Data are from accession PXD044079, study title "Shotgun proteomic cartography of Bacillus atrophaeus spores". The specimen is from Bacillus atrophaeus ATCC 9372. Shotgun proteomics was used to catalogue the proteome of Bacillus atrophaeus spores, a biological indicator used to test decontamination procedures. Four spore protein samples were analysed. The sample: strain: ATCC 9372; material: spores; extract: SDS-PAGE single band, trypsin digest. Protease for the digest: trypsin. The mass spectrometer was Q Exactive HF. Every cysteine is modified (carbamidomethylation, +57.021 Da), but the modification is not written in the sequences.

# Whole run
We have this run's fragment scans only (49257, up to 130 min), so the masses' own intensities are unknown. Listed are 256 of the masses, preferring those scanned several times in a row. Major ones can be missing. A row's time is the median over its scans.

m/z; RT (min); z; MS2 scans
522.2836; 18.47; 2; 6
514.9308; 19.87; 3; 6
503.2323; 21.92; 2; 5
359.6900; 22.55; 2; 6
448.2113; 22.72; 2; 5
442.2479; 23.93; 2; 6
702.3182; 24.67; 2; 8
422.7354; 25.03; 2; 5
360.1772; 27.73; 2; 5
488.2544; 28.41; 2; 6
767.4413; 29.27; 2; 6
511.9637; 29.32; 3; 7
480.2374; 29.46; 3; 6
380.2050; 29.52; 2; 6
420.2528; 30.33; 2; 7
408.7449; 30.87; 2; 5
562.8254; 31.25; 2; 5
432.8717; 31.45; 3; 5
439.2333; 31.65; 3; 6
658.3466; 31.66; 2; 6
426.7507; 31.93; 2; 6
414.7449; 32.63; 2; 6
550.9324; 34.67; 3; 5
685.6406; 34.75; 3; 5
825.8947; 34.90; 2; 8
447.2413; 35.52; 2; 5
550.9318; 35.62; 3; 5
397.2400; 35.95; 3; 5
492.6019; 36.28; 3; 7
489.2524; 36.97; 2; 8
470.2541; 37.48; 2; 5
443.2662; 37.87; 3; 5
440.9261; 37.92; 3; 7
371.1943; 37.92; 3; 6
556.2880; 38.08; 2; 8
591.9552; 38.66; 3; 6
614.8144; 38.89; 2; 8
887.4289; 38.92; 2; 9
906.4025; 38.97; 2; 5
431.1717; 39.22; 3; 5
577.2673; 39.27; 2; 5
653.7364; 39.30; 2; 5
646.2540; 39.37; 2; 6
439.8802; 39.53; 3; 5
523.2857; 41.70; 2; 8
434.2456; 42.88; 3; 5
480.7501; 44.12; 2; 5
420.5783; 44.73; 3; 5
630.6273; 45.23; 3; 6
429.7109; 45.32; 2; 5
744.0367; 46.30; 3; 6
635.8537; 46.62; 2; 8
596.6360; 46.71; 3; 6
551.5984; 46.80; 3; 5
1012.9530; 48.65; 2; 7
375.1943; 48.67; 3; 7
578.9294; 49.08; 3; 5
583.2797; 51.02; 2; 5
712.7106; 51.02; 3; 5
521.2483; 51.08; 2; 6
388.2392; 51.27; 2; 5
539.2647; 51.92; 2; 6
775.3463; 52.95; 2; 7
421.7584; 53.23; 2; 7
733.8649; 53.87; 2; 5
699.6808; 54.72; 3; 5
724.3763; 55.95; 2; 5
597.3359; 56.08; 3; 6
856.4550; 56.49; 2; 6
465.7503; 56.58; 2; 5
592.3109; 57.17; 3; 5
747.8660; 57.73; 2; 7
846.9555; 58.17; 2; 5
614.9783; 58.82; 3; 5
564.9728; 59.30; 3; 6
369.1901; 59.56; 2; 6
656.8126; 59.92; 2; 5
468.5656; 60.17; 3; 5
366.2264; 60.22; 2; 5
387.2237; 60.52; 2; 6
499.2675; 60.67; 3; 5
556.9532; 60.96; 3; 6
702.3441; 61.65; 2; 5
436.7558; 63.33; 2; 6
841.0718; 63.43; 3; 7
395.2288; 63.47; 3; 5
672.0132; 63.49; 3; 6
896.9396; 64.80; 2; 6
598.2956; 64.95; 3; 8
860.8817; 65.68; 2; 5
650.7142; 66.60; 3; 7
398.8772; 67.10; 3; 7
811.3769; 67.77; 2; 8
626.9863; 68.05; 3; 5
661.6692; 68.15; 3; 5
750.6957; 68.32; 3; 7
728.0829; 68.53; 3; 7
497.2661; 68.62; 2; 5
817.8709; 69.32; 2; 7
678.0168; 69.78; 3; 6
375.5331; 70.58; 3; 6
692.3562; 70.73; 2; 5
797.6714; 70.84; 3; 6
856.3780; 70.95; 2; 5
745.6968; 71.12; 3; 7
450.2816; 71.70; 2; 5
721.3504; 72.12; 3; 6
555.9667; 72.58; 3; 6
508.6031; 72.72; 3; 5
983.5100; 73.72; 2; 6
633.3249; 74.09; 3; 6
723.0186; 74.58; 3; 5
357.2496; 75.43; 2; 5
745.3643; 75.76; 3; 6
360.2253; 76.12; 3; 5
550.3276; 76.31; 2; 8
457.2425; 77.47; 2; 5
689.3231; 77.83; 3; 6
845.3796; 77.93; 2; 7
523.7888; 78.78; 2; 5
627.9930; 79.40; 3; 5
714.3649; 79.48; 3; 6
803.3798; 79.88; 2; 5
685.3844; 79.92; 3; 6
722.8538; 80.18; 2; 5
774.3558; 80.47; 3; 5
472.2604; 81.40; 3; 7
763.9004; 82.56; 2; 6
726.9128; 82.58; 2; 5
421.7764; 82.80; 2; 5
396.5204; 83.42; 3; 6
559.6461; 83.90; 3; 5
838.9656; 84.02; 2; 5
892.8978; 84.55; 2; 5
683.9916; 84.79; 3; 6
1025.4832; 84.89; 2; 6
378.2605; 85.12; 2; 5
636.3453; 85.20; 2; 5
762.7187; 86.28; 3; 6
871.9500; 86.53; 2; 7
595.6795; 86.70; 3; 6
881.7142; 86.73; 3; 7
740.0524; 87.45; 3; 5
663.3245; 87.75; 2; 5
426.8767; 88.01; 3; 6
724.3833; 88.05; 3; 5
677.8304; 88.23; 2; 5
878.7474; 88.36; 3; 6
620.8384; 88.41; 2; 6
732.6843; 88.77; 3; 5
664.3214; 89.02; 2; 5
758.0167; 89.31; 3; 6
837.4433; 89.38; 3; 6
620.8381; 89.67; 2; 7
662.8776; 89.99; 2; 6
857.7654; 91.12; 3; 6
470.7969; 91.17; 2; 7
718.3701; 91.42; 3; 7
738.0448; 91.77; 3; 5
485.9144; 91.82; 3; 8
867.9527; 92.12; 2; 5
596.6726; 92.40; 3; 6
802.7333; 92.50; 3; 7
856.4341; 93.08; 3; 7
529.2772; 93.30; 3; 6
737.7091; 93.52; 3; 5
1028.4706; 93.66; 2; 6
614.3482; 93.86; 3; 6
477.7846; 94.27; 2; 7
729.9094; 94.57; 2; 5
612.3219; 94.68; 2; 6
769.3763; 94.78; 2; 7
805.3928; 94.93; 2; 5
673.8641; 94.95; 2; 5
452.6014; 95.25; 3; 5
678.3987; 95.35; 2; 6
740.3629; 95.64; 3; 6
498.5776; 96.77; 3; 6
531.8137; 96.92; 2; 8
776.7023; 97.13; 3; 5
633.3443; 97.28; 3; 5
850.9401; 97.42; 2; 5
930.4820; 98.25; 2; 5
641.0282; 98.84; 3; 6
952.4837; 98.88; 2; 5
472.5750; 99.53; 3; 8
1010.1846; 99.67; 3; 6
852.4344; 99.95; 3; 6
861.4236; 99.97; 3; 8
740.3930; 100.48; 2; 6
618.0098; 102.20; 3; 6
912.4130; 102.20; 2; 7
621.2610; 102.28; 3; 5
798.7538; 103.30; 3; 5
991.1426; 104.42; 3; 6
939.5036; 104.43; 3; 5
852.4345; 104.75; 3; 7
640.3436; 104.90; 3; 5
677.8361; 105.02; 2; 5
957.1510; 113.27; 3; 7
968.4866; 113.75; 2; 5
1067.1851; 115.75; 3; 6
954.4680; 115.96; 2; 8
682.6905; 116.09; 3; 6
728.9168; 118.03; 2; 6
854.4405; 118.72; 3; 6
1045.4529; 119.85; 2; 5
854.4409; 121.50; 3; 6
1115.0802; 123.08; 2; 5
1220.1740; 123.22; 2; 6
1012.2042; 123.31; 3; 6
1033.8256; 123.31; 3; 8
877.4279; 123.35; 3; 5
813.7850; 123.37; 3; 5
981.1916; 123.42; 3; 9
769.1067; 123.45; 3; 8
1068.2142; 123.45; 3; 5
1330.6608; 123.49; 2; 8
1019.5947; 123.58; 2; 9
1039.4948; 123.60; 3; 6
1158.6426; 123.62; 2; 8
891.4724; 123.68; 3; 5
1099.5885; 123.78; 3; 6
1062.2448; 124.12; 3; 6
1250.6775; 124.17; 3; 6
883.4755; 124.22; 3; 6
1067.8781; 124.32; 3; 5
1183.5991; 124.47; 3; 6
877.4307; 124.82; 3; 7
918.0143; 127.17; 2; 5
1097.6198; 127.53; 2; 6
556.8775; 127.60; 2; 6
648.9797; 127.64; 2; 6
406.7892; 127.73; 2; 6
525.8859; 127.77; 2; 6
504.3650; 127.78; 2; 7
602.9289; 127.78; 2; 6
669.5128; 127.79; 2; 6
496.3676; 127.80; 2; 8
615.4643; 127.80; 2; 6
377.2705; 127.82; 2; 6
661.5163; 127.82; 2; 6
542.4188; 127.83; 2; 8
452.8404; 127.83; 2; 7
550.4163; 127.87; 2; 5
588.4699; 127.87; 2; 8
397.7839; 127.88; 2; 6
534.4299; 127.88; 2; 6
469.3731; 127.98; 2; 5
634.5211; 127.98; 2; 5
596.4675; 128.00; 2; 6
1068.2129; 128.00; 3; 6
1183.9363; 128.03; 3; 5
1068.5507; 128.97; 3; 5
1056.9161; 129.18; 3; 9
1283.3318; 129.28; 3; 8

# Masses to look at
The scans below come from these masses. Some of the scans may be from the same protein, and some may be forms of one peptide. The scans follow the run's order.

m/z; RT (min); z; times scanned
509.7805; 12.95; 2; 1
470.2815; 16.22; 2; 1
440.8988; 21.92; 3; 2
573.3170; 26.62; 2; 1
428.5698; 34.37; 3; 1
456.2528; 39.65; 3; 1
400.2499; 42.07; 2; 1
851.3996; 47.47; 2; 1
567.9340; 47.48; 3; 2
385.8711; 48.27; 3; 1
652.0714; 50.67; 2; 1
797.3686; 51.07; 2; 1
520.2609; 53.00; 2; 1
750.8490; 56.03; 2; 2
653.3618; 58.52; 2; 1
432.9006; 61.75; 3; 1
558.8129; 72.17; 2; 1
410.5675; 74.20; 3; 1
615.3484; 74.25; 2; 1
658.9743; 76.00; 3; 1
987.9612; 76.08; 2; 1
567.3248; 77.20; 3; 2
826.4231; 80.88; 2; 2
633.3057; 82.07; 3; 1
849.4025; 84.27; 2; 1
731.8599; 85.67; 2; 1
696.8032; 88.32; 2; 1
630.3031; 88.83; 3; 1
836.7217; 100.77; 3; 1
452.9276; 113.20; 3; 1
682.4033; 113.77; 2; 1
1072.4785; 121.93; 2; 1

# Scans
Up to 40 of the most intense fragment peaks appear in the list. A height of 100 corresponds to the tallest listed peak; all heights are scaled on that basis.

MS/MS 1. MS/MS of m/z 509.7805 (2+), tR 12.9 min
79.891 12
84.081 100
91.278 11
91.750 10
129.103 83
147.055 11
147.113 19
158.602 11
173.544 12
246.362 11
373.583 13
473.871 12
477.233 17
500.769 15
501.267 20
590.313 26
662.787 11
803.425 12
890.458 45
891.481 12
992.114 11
Best hit: KSNVLSGGEK [secure, 99%]
Labelled peaks: 84.08 = imm(K-17), 129.10 = y1-18, 147.11 = y1, 477.23 = y5, 500.77 = precursor-18^2, 501.27 = precursor-17^2, 590.31 = y6, 803.43 = y8, 890.46 = y9

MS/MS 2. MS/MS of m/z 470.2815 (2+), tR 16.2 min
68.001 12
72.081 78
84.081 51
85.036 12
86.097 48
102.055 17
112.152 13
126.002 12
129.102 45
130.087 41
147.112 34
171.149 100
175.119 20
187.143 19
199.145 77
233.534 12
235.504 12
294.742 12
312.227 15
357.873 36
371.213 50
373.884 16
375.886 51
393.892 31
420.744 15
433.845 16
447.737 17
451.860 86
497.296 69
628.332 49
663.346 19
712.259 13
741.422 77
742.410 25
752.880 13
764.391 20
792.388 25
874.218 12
Best hit: VVIMGHKR [secure, 99%]
Labelled peaks: 72.08 = imm(V), 84.08 = imm(K-17), 86.10 = imm(L/I), 171.15 = a2, 175.12 = y1, 199.15 = b2, 312.23 = b3, 371.21 = y6^2, 420.74 = y7^2, 497.30 = y4, 628.33 = y5, 741.42 = y6

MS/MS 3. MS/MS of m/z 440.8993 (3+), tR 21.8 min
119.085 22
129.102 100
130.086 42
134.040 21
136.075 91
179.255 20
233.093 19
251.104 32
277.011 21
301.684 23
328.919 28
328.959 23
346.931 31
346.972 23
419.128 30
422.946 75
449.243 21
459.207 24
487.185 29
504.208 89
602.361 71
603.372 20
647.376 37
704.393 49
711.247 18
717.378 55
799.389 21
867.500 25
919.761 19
Best hit: KMEDLGGSEKVK [probable, 90%]
Labelled peaks: 129.10 = y1-18, 130.09 = y1-17, 487.19 = b4-17, 504.21 = b4, 647.38 = y6, 704.39 = y7

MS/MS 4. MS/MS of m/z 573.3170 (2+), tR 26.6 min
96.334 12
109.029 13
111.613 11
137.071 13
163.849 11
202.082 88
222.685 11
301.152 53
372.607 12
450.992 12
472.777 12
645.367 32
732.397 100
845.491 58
Best hit: SNVLSGGEKVR [probable, 90%]
Labelled peaks: 202.08 = b2, 301.15 = b3, 472.78 = y9^2, 645.37 = y6, 732.40 = y7, 845.49 = y8

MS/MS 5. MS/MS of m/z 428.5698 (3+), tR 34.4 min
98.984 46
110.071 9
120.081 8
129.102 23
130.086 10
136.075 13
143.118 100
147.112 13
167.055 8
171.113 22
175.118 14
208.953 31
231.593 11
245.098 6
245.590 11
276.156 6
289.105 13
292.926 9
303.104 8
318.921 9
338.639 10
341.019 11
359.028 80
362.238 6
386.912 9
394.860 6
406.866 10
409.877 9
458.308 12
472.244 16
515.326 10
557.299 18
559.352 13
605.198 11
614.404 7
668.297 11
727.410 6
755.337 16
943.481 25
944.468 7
Best hit: GLGISEDLHSKK [probable, 90%]
Labelled peaks: 110.07 = imm(H), 129.10 = y1-18, 130.09 = y1-17, 143.12 = a2, 147.11 = y1, 171.11 = b2, 362.24 = y3, 472.24 = y8^2, 727.41 = y6, 943.48 = y8

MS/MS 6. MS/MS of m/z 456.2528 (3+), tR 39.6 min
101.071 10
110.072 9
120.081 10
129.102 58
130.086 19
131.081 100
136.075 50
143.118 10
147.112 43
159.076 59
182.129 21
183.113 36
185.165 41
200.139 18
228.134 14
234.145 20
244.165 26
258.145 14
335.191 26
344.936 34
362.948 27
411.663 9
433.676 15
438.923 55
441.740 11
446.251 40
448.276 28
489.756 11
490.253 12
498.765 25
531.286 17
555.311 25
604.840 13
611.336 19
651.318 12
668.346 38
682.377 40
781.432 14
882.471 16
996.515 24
Best hit: SAVINTLHNAAQK [secure, 99%]
Labelled peaks: 101.07 = imm(Q), 110.07 = imm(H), 129.10 = y1-18, 130.09 = y1-17, 131.08 = a2, 147.11 = y1, 159.08 = b2, 200.14 = internal IN-28, 228.13 = internal IN, 258.15 = b3, 441.74 = y8^2, 489.76 = y9-18^2, 490.25 = y9-17^2, 498.77 = y9^2, 531.29 = y5, 555.31 = y10^2, 604.84 = y11^2, 651.32 = y6-17, 668.35 = y6, 682.38 = b7-17, 781.43 = y7, 882.47 = y8, 996.52 = y9

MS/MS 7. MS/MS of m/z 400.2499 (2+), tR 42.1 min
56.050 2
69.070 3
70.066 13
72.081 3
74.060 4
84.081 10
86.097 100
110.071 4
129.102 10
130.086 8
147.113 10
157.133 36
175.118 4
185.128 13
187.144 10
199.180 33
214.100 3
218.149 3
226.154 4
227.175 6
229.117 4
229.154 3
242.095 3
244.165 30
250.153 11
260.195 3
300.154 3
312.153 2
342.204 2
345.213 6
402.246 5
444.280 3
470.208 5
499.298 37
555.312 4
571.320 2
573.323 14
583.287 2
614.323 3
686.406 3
Best hit: IIEVTPK [secure, 99%]
Labelled peaks: 70.07 = imm(P), 72.08 = imm(V), 74.06 = imm(T), 84.08 = imm(K-17), 86.10 = imm(L/I), 129.10 = y1-18, 130.09 = y1-17, 147.11 = y1, 199.18 = a2, 226.15 = y2-18, 227.18 = b2, 229.12 = internal EV, 244.17 = y2, 342.20 = internal IEV, 345.21 = y3, 444.28 = y4, 555.31 = y5-18, 573.32 = y5, 686.41 = y6

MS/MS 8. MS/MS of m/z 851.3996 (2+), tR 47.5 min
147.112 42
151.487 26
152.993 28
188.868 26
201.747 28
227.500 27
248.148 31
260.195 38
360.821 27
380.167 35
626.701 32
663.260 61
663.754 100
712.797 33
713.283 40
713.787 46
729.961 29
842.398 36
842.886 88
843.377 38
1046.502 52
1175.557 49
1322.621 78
Best hit: QNHFEYEEHEVLK [probable, 90%]
Labelled peaks: 147.11 = y1, 260.20 = y2, 380.17 = b3, 663.26 = b10-18^2, 663.75 = b10-17^2, 712.80 = b11-18^2, 713.28 = b11-17^2, 713.79 = b11-17^2 isotope, 842.89 = precursor-17^2, 1046.50 = y8, 1175.56 = y9, 1322.62 = y10

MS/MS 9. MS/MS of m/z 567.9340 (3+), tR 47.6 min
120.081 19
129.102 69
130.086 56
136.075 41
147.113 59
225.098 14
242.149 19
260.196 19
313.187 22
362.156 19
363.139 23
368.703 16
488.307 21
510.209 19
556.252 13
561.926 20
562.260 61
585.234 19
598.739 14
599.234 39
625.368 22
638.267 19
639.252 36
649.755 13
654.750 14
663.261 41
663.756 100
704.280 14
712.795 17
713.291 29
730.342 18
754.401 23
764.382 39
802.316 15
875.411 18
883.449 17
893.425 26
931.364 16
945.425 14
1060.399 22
Best hit: QNHFEYEEHEVLK [secure, 99%]
Labelled peaks: 120.08 = imm(F), 129.10 = y1-18, 130.09 = y1-17, 136.08 = imm(Y), 147.11 = y1, 225.10 = b2-18, 260.20 = y2, 313.19 = y5^2, 362.16 = b3-18, 363.14 = b3-17, 368.70 = y6-18^2, 488.31 = y4, 510.21 = b4-17, 561.93 = precursor-18^3, 562.26 = precursor-17^3, 598.74 = b9-18^2, 599.23 = b9-17^2, 625.37 = y5, 638.27 = b5-18, 639.25 = b5-17, 663.26 = b10-18^2, 663.76 = b10-17^2, 712.80 = b11-18^2, 713.29 = b11-17^2, 730.34 = y11^2, 754.40 = y6, 802.32 = b6-17, 883.45 = y7, 931.36 = b7-17, 1060.40 = b8-17

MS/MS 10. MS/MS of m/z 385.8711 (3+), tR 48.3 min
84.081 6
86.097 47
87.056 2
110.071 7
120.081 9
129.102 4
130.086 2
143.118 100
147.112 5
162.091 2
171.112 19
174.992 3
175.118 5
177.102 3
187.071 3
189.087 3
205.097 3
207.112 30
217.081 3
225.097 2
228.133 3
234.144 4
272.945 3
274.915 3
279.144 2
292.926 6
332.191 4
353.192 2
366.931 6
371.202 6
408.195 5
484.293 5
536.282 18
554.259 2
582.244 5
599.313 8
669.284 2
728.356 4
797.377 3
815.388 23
Compared with scan 5, the neutral mass is about 128.10 Da lighter. The peaks in common include that scan's b2 and y1. Moved by the same mass, divided by the ion's charge: scan 5's y3 to 234.14 (y2 here), y6 to 599.31 (y5 here), y8 to 815.39 (y7 here), y8^2 to 408.20 (y7^2 here).
Best hit: GLGISEDLHSK [secure, 99%]
Labelled peaks: 84.08 = imm(K-17), 86.10 = imm(L/I), 110.07 = imm(H), 129.10 = y1-18, 130.09 = y1-17, 143.12 = a2, 147.11 = y1, 171.11 = b2, 177.10 = y3-18^2, 189.09 = internal SE-28, 217.08 = internal SE, 225.10 = internal HS, 228.13 = b3, 234.14 = y2, 353.19 = y3-18, 371.20 = y3, 408.20 = y7^2, 599.31 = y5, 728.36 = y6, 797.38 = y7-18, 815.39 = y7

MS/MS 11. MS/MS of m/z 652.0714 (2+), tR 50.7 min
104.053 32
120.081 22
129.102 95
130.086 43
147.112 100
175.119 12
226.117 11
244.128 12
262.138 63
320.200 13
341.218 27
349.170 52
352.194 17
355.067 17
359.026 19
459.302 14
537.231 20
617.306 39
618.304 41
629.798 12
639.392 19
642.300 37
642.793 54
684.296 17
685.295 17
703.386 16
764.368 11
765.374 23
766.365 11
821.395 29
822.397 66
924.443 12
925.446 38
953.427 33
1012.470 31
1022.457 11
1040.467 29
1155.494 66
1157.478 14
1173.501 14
Best hit: no confident match

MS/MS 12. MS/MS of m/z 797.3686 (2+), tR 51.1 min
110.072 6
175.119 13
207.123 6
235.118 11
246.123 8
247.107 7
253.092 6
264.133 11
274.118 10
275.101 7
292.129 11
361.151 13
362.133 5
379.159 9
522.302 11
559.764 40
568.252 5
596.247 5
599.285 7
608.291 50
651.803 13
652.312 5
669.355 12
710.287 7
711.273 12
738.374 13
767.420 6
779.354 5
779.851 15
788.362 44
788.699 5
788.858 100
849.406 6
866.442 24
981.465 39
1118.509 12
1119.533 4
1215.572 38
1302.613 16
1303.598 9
Best hit: QYSPHDQSESFLR [secure, 99%]
Labelled peaks: 110.07 = imm(H), 175.12 = y1, 207.12 = internal PH-28, 235.12 = internal PH, 253.09 = internal HD, 264.13 = a2, 274.12 = b2-18, 275.10 = b2-17, 292.13 = b2, 361.15 = b3-18, 362.13 = b3-17, 379.16 = b3, 522.30 = y4, 559.76 = y9^2, 596.25 = b5-17, 599.29 = y10-18^2, 608.29 = y10^2, 651.80 = y11^2, 710.29 = b6-18, 711.27 = b6-17, 738.37 = y6, 788.36 = precursor-18^2, 788.86 = precursor-17^2, 849.41 = y7-17, 866.44 = y7, 981.47 = y8, 1118.51 = y9, 1215.57 = y10, 1302.61 = y11

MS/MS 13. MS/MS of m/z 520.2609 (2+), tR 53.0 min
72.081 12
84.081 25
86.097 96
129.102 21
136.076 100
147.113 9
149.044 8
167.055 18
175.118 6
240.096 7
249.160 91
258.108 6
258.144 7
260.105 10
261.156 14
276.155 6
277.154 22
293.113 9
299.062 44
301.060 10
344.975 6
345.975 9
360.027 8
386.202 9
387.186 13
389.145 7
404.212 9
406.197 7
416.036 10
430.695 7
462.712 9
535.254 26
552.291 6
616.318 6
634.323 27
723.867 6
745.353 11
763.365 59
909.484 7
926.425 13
Best hit: LYEVMQEK [secure, 99%]
Labelled peaks: 72.08 = imm(V), 84.08 = imm(K-17), 86.10 = imm(L/I), 129.10 = y1-18, 136.08 = imm(Y), 147.11 = y1, 240.10 = internal QE-18, 249.16 = a2, 258.11 = internal QE, 258.14 = y2-18, 260.11 = internal MQ, 276.16 = y2, 277.15 = b2, 293.11 = internal YE, 386.20 = y3-18, 387.19 = y3-17, 404.21 = y3, 406.20 = b3, 535.25 = y4, 634.32 = y5, 745.35 = y6-18, 763.37 = y6, 926.43 = y7

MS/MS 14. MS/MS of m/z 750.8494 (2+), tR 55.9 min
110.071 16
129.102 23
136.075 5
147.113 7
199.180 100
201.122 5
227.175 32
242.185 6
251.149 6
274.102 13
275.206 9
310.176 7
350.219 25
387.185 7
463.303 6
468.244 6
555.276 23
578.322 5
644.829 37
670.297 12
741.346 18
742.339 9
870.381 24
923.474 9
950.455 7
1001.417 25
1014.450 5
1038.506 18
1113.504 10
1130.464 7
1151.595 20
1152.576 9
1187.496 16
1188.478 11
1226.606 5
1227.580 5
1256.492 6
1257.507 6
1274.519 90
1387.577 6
Best hit: IISGEMEADSGTYK [secure, 99%]
Labelled peaks: 129.10 = y1-18, 136.08 = imm(Y), 147.11 = y1, 199.18 = a2, 201.12 = internal IS, 227.18 = b2, 274.10 = internal SGE, 310.18 = y2, 387.19 = internal ISGE, 468.24 = y4, 555.28 = y5, 670.30 = y6, 741.35 = y7, 742.34 = precursor-17^2, 870.38 = y8, 1001.42 = y9, 1130.46 = y10, 1187.50 = y11, 1274.52 = y12
Likely co-fragmented peptide: VLHLDGDEAYLKK (2+), giving 275.21 = y2, 350.22 = b3, 463.30 = b4, 950.46 = b9, 1038.51 = y9, 1151.60 = y10, 1226.61 = b11

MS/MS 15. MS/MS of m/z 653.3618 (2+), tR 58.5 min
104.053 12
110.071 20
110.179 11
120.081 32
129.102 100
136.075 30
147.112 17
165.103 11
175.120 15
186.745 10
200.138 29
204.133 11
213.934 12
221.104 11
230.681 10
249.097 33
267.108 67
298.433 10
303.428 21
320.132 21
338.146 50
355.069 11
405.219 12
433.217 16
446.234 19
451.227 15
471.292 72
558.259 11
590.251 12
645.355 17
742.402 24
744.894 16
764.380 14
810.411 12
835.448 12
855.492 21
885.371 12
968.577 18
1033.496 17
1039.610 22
Best hit: EHALIEAAPGIGK [secure, 99%]
Labelled peaks: 110.07 = imm(H), 129.10 = y1-18, 147.11 = y1, 204.13 = y2, 249.10 = b2-18, 267.11 = b2, 320.13 = b3-18, 338.15 = b3, 433.22 = b4-18, 451.23 = b4, 471.29 = y5, 742.40 = y8, 764.38 = b7, 835.45 = b8, 855.49 = y9, 968.58 = y10, 1039.61 = y11

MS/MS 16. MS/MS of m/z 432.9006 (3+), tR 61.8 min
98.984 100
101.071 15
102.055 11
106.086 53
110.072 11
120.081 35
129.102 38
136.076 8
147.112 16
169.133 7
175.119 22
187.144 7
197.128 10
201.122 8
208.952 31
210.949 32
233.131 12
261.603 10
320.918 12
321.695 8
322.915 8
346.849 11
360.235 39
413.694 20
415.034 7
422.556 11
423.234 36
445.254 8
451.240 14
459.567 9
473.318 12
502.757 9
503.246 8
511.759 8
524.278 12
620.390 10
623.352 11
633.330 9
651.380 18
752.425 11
Best hit: M[+15.9949]LFSGEEVLKK [uncertain, 60%]
Labelled peaks: 102.06 = imm(E), 120.08 = imm(F), 129.10 = y1-18, 147.11 = y1, 197.13 = b2-64, 233.13 = a2, 445.25 = y8^2

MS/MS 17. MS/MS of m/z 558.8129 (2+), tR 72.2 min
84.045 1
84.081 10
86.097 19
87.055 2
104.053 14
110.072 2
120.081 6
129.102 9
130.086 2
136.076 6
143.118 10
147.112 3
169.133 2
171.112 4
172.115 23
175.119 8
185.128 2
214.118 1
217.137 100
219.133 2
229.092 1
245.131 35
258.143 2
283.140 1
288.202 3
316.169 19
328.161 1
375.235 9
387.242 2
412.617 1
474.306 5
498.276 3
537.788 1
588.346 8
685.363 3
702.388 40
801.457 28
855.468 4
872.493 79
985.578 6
Best hit: MIAVNNVSLR [secure, 99%]
Labelled peaks: 86.10 = imm(L/I), 87.06 = imm(N), 104.05 = imm(M), 143.12 = internal AV-28, 171.11 = internal AV, 175.12 = y1, 185.13 = internal IA, 214.12 = internal VN, 217.14 = a2, 229.09 = internal NN, 245.13 = b2, 288.20 = y2, 316.17 = b3, 328.16 = internal VNN, 375.24 = y3, 474.31 = y4, 588.35 = y5, 685.36 = y6-17, 702.39 = y6, 801.46 = y7, 855.47 = y8-17, 872.49 = y8, 985.58 = y9

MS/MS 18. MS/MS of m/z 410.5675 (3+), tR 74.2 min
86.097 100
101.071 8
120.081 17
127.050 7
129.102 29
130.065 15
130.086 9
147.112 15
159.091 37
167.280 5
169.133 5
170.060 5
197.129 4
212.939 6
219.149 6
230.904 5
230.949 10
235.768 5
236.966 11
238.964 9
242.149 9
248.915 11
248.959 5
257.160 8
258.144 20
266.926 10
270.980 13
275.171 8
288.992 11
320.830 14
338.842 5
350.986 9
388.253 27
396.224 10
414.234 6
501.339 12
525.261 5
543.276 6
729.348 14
Best hit: GDKLEWIIQK [secure, 99%]
Labelled peaks: 86.10 = imm(L/I), 101.07 = imm(Q), 129.10 = y1-18, 130.09 = y1-17, 147.11 = y1, 159.09 = imm(W), 242.15 = internal IQ, 257.16 = y2-18, 258.14 = y2-17, 275.17 = y2, 388.25 = y3, 396.22 = b4-18, 414.23 = b4, 501.34 = y4, 525.26 = b5-18, 543.28 = b5, 729.35 = b6

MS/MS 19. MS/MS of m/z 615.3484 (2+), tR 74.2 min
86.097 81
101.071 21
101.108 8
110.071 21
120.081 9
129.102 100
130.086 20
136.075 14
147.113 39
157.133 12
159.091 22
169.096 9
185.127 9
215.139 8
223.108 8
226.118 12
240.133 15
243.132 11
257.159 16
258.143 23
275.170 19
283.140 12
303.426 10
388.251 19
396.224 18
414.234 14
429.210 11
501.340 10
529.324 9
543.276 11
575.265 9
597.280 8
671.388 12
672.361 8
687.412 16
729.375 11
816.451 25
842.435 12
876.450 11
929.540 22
The same neutral mass as scan 18, at another charge and at about the same time. Recurring here: scan 18's b4, b5, y1, y2, y3 and y4.
Best hit: GDKLEWIIQK [secure, 99%]
Labelled peaks: 86.10 = imm(L/I), 101.07 = imm(Q), 101.11 = imm(K), 129.10 = y1-18, 130.09 = y1-17, 147.11 = y1, 159.09 = imm(W), 215.14 = internal LE-28, 243.13 = internal LE, 257.16 = y2-18, 258.14 = y2-17, 275.17 = y2, 283.14 = b3-18, 388.25 = y3, 396.22 = b4-18, 414.23 = b4, 429.21 = internal LEW, 501.34 = y4, 529.32 = y8^2, 543.28 = b5, 687.41 = y5, 816.45 = y6, 842.44 = b7, 929.54 = y7

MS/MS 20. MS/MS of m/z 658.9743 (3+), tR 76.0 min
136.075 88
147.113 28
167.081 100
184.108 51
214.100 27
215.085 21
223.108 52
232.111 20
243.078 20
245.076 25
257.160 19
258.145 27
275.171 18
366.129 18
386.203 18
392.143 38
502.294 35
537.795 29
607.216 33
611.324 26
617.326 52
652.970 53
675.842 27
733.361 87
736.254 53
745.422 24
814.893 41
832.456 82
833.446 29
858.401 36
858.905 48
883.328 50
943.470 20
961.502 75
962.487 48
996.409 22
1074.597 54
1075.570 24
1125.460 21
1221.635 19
Best hit: QMSYDEFLESKDVQQK [secure, 99%]
Labelled peaks: 136.08 = imm(Y), 147.11 = y1, 232.11 = a2, 243.08 = b2-17, 245.08 = internal DE, 257.16 = y2-18, 258.15 = y2-17, 275.17 = y2, 366.13 = internal SYD, 386.20 = y3-17, 392.14 = internal DEF, 502.29 = y4, 537.80 = y9^2, 607.22 = b5-18, 611.32 = y10^2, 617.33 = y5, 652.97 = precursor-18^3, 675.84 = y11^2, 733.36 = y12^2, 736.25 = b6-18, 745.42 = y6, 814.89 = y13^2, 832.46 = y7, 858.40 = y14^2, 858.91 = y14^2 isotope, 883.33 = b7-18, 943.47 = y8-18, 961.50 = y8, 996.41 = b8-18, 1074.60 = y9, 1125.46 = b9-18, 1221.64 = y10

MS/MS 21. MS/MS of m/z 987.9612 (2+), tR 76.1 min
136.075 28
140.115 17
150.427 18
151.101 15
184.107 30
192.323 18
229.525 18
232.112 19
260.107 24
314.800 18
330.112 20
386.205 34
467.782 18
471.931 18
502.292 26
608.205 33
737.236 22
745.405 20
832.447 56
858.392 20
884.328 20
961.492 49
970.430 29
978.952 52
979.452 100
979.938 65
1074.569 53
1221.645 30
Same neutral mass as scan 20, at another charge and at about the same time. Recurring here: scan 20's y4, y7, y8 and y10.
Best hit: QMSYDEFLESKDVQQK [probable, 90%]
Labelled peaks: 136.08 = imm(Y), 232.11 = a2, 260.11 = b2, 330.11 = b3-17, 386.21 = y3-17, 502.29 = y4, 608.21 = b5-17, 737.24 = b6-17, 832.45 = y7, 884.33 = b7-17, 961.49 = y8, 978.95 = precursor-18^2, 979.45 = precursor-17^2, 1074.57 = y9, 1221.65 = y10

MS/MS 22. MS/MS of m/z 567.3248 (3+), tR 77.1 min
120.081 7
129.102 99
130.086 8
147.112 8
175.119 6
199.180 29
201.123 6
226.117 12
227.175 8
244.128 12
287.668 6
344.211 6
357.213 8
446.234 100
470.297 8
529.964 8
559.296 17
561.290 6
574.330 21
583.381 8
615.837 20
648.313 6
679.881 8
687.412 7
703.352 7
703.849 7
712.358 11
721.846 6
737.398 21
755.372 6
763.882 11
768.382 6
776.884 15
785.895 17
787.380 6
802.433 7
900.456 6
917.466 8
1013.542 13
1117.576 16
Best hit: LLDKISLDDIKPSSR [secure, 99%]
Labelled peaks: 175.12 = y1, 199.18 = a2, 201.12 = internal IS, 227.18 = b2, 244.13 = internal DK, 287.67 = y5^2, 344.21 = y6^2, 357.21 = internal LDK, 446.23 = y4, 470.30 = b4, 559.30 = y10^2, 574.33 = y5, 583.38 = b5, 615.84 = y11^2, 679.88 = y12^2, 687.41 = y6, 737.40 = y13^2, 802.43 = y7, 917.47 = y8, 1013.54 = b9, 1117.58 = y10

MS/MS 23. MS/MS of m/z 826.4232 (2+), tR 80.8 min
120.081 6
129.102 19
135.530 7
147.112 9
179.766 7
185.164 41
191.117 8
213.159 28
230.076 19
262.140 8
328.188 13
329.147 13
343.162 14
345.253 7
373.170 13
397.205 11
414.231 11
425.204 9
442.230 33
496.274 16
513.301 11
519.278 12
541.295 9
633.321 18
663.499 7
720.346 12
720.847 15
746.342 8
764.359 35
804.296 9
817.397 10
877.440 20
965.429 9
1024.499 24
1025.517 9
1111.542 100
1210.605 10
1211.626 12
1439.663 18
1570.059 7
Best hit: VLDNVSFIMNKEDK [secure, 99%]
Labelled peaks: 120.08 = imm(F), 129.10 = y1-18, 147.11 = y1, 185.16 = a2, 213.16 = b2, 230.08 = internal DN, 262.14 = y2, 328.19 = b3, 329.15 = internal DNV, 343.16 = internal LDN, 373.17 = y3-18, 414.23 = a4, 425.20 = b4-17, 442.23 = b4, 513.30 = a5, 519.28 = y4, 541.30 = b5, 633.32 = y5, 720.35 = y12^2, 720.85 = y12^2 isotope, 746.34 = y6-18, 764.36 = y6, 877.44 = y7, 1024.50 = y8, 1111.54 = y9, 1210.61 = y10, 1439.66 = y12

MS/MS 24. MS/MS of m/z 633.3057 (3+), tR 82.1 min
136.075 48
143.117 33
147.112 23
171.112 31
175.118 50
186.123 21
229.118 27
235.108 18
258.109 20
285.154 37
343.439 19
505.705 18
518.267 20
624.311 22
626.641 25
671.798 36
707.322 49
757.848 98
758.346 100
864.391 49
Best hit: VANVTAFDDTFEAARDR [probable, 90%]
Labelled peaks: 143.12 = a2, 171.11 = b2, 175.12 = y1, 285.15 = b3, 671.80 = y11^2, 707.32 = y12^2, 757.85 = y13^2, 758.35 = y13^2 isotope, 864.39 = y15^2

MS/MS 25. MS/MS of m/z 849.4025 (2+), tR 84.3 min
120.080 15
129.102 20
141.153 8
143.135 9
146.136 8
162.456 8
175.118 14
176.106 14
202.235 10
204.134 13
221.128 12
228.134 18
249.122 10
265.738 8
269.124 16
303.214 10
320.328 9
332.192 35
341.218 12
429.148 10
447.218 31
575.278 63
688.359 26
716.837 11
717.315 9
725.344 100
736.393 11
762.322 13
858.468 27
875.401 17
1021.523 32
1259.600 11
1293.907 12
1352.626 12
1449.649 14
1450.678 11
Best hit: FTPGNCYGLIGAN[+0.9840]GAGK [secure, 99%]
Labelled peaks: 120.08 = imm(F), 129.10 = y1-18, 204.13 = y2, 221.13 = a2, 249.12 = b2, 269.12 = internal PGN, 332.19 = y4, 341.22 = internal GLIG, 447.22 = y5, 575.28 = y7, 688.36 = y8, 716.84 = y15-17^2, 725.34 = y15^2, 858.47 = y10, 1021.52 = y11, 1352.63 = y14

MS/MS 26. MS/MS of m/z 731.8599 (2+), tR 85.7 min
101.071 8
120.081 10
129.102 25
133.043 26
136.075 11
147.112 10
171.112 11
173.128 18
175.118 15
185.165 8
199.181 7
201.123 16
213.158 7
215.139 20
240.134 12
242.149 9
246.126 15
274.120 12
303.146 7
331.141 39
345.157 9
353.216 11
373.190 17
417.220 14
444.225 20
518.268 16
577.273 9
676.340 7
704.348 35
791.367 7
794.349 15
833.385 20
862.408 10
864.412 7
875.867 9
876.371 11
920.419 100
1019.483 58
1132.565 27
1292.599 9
Best hit: VACLVSEWTGANR [secure, 99%]
Labelled peaks: 133.04 = imm(C(cam)), 171.11 = b2, 175.12 = y1, 185.17 = internal LV-28, 213.16 = internal LV, 246.13 = internal CL-28, 274.12 = internal CL, 303.15 = a3, 331.14 = b3, 345.16 = internal ACL, 373.19 = internal CLV, 417.22 = y4, 444.23 = b4, 518.27 = y5, 704.35 = y6, 833.39 = y7, 920.42 = y8, 1019.48 = y9, 1132.57 = y10, 1292.60 = y11

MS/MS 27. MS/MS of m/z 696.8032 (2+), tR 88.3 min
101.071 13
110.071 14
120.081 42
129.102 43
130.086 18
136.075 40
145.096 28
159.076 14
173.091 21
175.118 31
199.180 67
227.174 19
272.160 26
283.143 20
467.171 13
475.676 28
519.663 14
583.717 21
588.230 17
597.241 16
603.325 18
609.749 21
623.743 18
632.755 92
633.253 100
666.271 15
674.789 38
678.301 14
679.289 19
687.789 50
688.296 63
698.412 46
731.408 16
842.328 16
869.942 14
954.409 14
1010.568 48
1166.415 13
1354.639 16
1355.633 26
Best hit: QM[+15.9949]SYDEFLESK [uncertain, 60%]
Labelled peaks: 101.07 = a1, 120.08 = imm(F), 129.10 = y1-18, 130.09 = y1-17, 136.08 = imm(Y), 687.79 = precursor-18^2, 688.30 = precursor-17^2

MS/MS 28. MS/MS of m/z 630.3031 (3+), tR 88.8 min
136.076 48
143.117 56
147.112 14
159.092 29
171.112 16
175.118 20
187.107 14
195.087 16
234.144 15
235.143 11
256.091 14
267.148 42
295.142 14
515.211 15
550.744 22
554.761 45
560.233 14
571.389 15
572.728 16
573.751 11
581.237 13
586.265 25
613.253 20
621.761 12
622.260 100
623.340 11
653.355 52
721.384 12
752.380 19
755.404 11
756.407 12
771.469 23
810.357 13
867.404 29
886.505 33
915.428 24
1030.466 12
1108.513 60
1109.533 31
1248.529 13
Best hit: GIVDKQMSYDEFLESK [secure, 99%]
Labelled peaks: 136.08 = imm(Y), 143.12 = a2, 147.11 = y1, 171.11 = b2, 234.14 = y2, 550.74 = y9-17^2, 623.34 = y5, 752.38 = y6, 810.36 = y13^2, 867.40 = y7, 1030.47 = y8, 1248.53 = y10

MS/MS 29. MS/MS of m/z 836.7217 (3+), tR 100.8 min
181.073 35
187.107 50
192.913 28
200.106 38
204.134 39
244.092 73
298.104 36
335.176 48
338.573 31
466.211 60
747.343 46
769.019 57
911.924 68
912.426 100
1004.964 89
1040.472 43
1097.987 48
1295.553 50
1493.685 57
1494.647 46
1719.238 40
Best hit: SVQDAGQTEVAQDTAHYIQMMGK [probable, 90%]
Labelled peaks: 187.11 = b2, 204.13 = y2, 244.09 = internal DAG, 335.18 = y3, 466.21 = y4, 747.34 = y13^2, 911.92 = y16^2, 912.43 = y16^2 isotope, 1493.69 = y13

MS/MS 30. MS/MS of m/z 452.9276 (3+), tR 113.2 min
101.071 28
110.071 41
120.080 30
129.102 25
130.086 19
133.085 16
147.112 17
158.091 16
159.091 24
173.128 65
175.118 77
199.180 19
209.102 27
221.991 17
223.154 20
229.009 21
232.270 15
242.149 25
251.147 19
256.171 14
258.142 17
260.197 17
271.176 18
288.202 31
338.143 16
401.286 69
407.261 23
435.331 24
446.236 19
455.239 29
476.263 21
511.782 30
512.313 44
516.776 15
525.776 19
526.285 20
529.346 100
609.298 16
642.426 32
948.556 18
Best hit: unidentified

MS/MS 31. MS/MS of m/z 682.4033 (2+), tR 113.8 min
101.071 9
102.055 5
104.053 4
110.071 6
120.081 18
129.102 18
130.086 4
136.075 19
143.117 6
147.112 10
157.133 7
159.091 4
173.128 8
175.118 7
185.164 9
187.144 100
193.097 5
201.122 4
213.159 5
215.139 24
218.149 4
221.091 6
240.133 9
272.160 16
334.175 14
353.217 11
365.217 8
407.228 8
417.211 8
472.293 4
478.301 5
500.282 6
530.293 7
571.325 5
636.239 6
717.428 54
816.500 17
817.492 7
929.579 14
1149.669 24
Best hit: TIGYLVPAALFAK [secure, 99%]
Labelled peaks: 120.08 = imm(F), 129.10 = y1-18, 130.09 = y1-17, 136.08 = imm(Y), 147.11 = y1, 185.16 = internal LV-28, 187.14 = a2, 193.10 = internal GY-28, 201.12 = y2-17, 213.16 = internal LV, 215.14 = b2, 218.15 = y2, 221.09 = internal GY, 240.13 = internal PAA, 272.16 = b3, 334.18 = internal IGY, 353.22 = internal PAAL, 365.22 = y3, 417.21 = b4-18, 478.30 = y4, 500.28 = internal PAALF, 530.29 = b5-18, 571.33 = internal PAALFA, 717.43 = y7, 816.50 = y8, 929.58 = y9, 1149.67 = y11

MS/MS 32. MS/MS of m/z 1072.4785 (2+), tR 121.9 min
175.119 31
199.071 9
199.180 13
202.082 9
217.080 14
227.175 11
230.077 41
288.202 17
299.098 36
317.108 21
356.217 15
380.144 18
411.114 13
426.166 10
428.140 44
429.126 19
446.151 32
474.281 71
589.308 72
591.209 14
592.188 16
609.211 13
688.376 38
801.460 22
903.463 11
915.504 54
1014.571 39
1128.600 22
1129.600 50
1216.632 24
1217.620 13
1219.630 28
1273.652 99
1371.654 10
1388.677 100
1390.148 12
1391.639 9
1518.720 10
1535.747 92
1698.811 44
Best hit: DNSEYFDGSDVNLVDWLR [secure, 99%]
Labelled peaks: 175.12 = y1, 199.07 = internal SE-18, 202.08 = a2, 217.08 = internal SE, 230.08 = b2, 288.20 = y2, 299.10 = b3-18, 317.11 = b3, 380.14 = internal SEY, 426.17 = internal YFD, 428.14 = b4-18, 429.13 = b4-17, 446.15 = b4, 474.28 = y3, 589.31 = y4, 591.21 = b5-18, 592.19 = b5-17, 609.21 = b5, 688.38 = y5, 801.46 = y6, 915.50 = y7, 1014.57 = y8, 1129.60 = y9, 1216.63 = y10, 1273.65 = y11, 1371.65 = y12-17, 1388.68 = y12, 1518.72 = y13-17, 1535.75 = y13, 1698.81 = y14

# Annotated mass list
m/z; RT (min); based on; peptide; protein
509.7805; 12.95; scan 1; KSNVLSGGEK; ABC efflux transporter ATP-binding protein (A0ABN3Z7D6)
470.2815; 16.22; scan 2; VVIMGHKR; ABC efflux transporter ATP-binding protein (A0ABN3Z7D6)
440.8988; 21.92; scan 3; KMEDLGGSEKVK; ABC efflux transporter ATP-binding protein (A0ABN3Z7D6)
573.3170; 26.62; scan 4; SNVLSGGEKVR; ABC efflux transporter ATP-binding protein (A0ABN3Z7D6)
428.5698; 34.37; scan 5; GLGISEDLHSKK; ABC efflux transporter ATP-binding protein (A0ABN3Z7D6)
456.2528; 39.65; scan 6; SAVINTLHNAAQK; tsaD
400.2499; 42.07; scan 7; IIEVTPK; ABC efflux transporter ATP-binding protein (A0ABN3Z7D6)
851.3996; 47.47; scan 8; QNHFEYEEHEVLK; ABC efflux transporter ATP-binding protein (A0ABN3Z7D6)
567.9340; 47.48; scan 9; QNHFEYEEHEVLK; ABC efflux transporter ATP-binding protein (A0ABN3Z7D6)
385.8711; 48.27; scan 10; GLGISEDLHSK; ABC efflux transporter ATP-binding protein (A0ABN3Z7D6)
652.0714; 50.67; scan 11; unassigned; -
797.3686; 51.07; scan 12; QYSPHDQSESFLR; ABC efflux transporter ATP-binding protein (A0ABN3Z7D6)
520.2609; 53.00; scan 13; LYEVMQEK; ABC efflux transporter ATP-binding protein (A0ABN3Z7D6)
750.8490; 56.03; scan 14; IISGEMEADSGTYK; ABC efflux transporter ATP-binding protein (A0ABN3Z7D6)
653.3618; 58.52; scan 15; EHALIEAAPGIGK; dinG
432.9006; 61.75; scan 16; M[+15.9949]LFSGEEVLKK (uncertain); ABC efflux transporter ATP-binding protein (A0ABN3Z7D6), if the peptide is right
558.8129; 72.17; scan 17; MIAVNNVSLR; ABC efflux transporter ATP-binding protein (A0ABN3Z7D6)
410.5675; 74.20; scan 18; GDKLEWIIQK; Ribosomal RNA small subunit methyltransferase E (A0ABN3ZFS1)
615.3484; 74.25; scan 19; GDKLEWIIQK; Ribosomal RNA small subunit methyltransferase E (A0ABN3ZFS1)
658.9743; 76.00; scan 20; QMSYDEFLESKDVQQK; ABC efflux transporter ATP-binding protein (A0ABN3Z7D6)
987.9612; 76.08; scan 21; QMSYDEFLESKDVQQK; ABC efflux transporter ATP-binding protein (A0ABN3Z7D6)
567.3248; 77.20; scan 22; LLDKISLDDIKPSSR; ABC efflux transporter ATP-binding protein (A0ABN3Z7D6)
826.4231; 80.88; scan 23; VLDNVSFIMNKEDK; ABC efflux transporter ATP-binding protein (A0ABN3Z7D6)
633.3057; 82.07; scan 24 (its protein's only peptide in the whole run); VANVTAFDDTFEAARDR; purD (rests on one peptide)
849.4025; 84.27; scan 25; FTPGNCYGLIGAN[+0.9840]GAGK; ABC efflux transporter ATP-binding protein (A0ABN3Z7D6)
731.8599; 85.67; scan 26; VACLVSEWTGANR; Ribosomal RNA small subunit methyltransferase E (A0ABN3ZFS1)
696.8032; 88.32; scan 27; QM[+15.9949]SYDEFLESK (uncertain); ABC efflux transporter ATP-binding protein (A0ABN3Z7D6), if the peptide is right
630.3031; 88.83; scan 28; GIVDKQMSYDEFLESK; ABC efflux transporter ATP-binding protein (A0ABN3Z7D6)
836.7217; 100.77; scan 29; SVQDAGQTEVAQDTAHYIQMMGK; dinG
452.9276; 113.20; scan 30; unassigned; -
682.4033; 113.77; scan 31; TIGYLVPAALFAK; dinG
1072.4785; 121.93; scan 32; DNSEYFDGSDVNLVDWLR; ABC efflux transporter ATP-binding protein (A0ABN3Z7D6)

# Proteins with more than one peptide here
- Scans 1, 2, 3, 4, 5, 7, 8, 9, 10, 12, 13, 14, 17, 20, 21, 22, 23, 25, 28 and 32: 18 peptides of ABC efflux transporter ATP-binding protein (BATR1942_04980, A0ABN3Z7D6). These scans cover residues 1-10, 24-40, 71-99, 141-163, 288-302, 334-347, 364-377, 390-420, 436-447 and 506-533 of its 539 residues. Scans 16 and 27 may belong here too.
- Scans 15, 29 and 31: 3 peptides of 3'-5' exonuclease DinG (dinG, A0ABN3ZB45). These scans cover residues 277-302 and 728-750 of its 930 residues.
- Scans 18, 19 and 26: 2 peptides of Ribosomal RNA small subunit methyltransferase E (BATR1942_11030, A0ABN3ZFS1). These scans cover residues 63-75 and 90-99 of its 256 residues.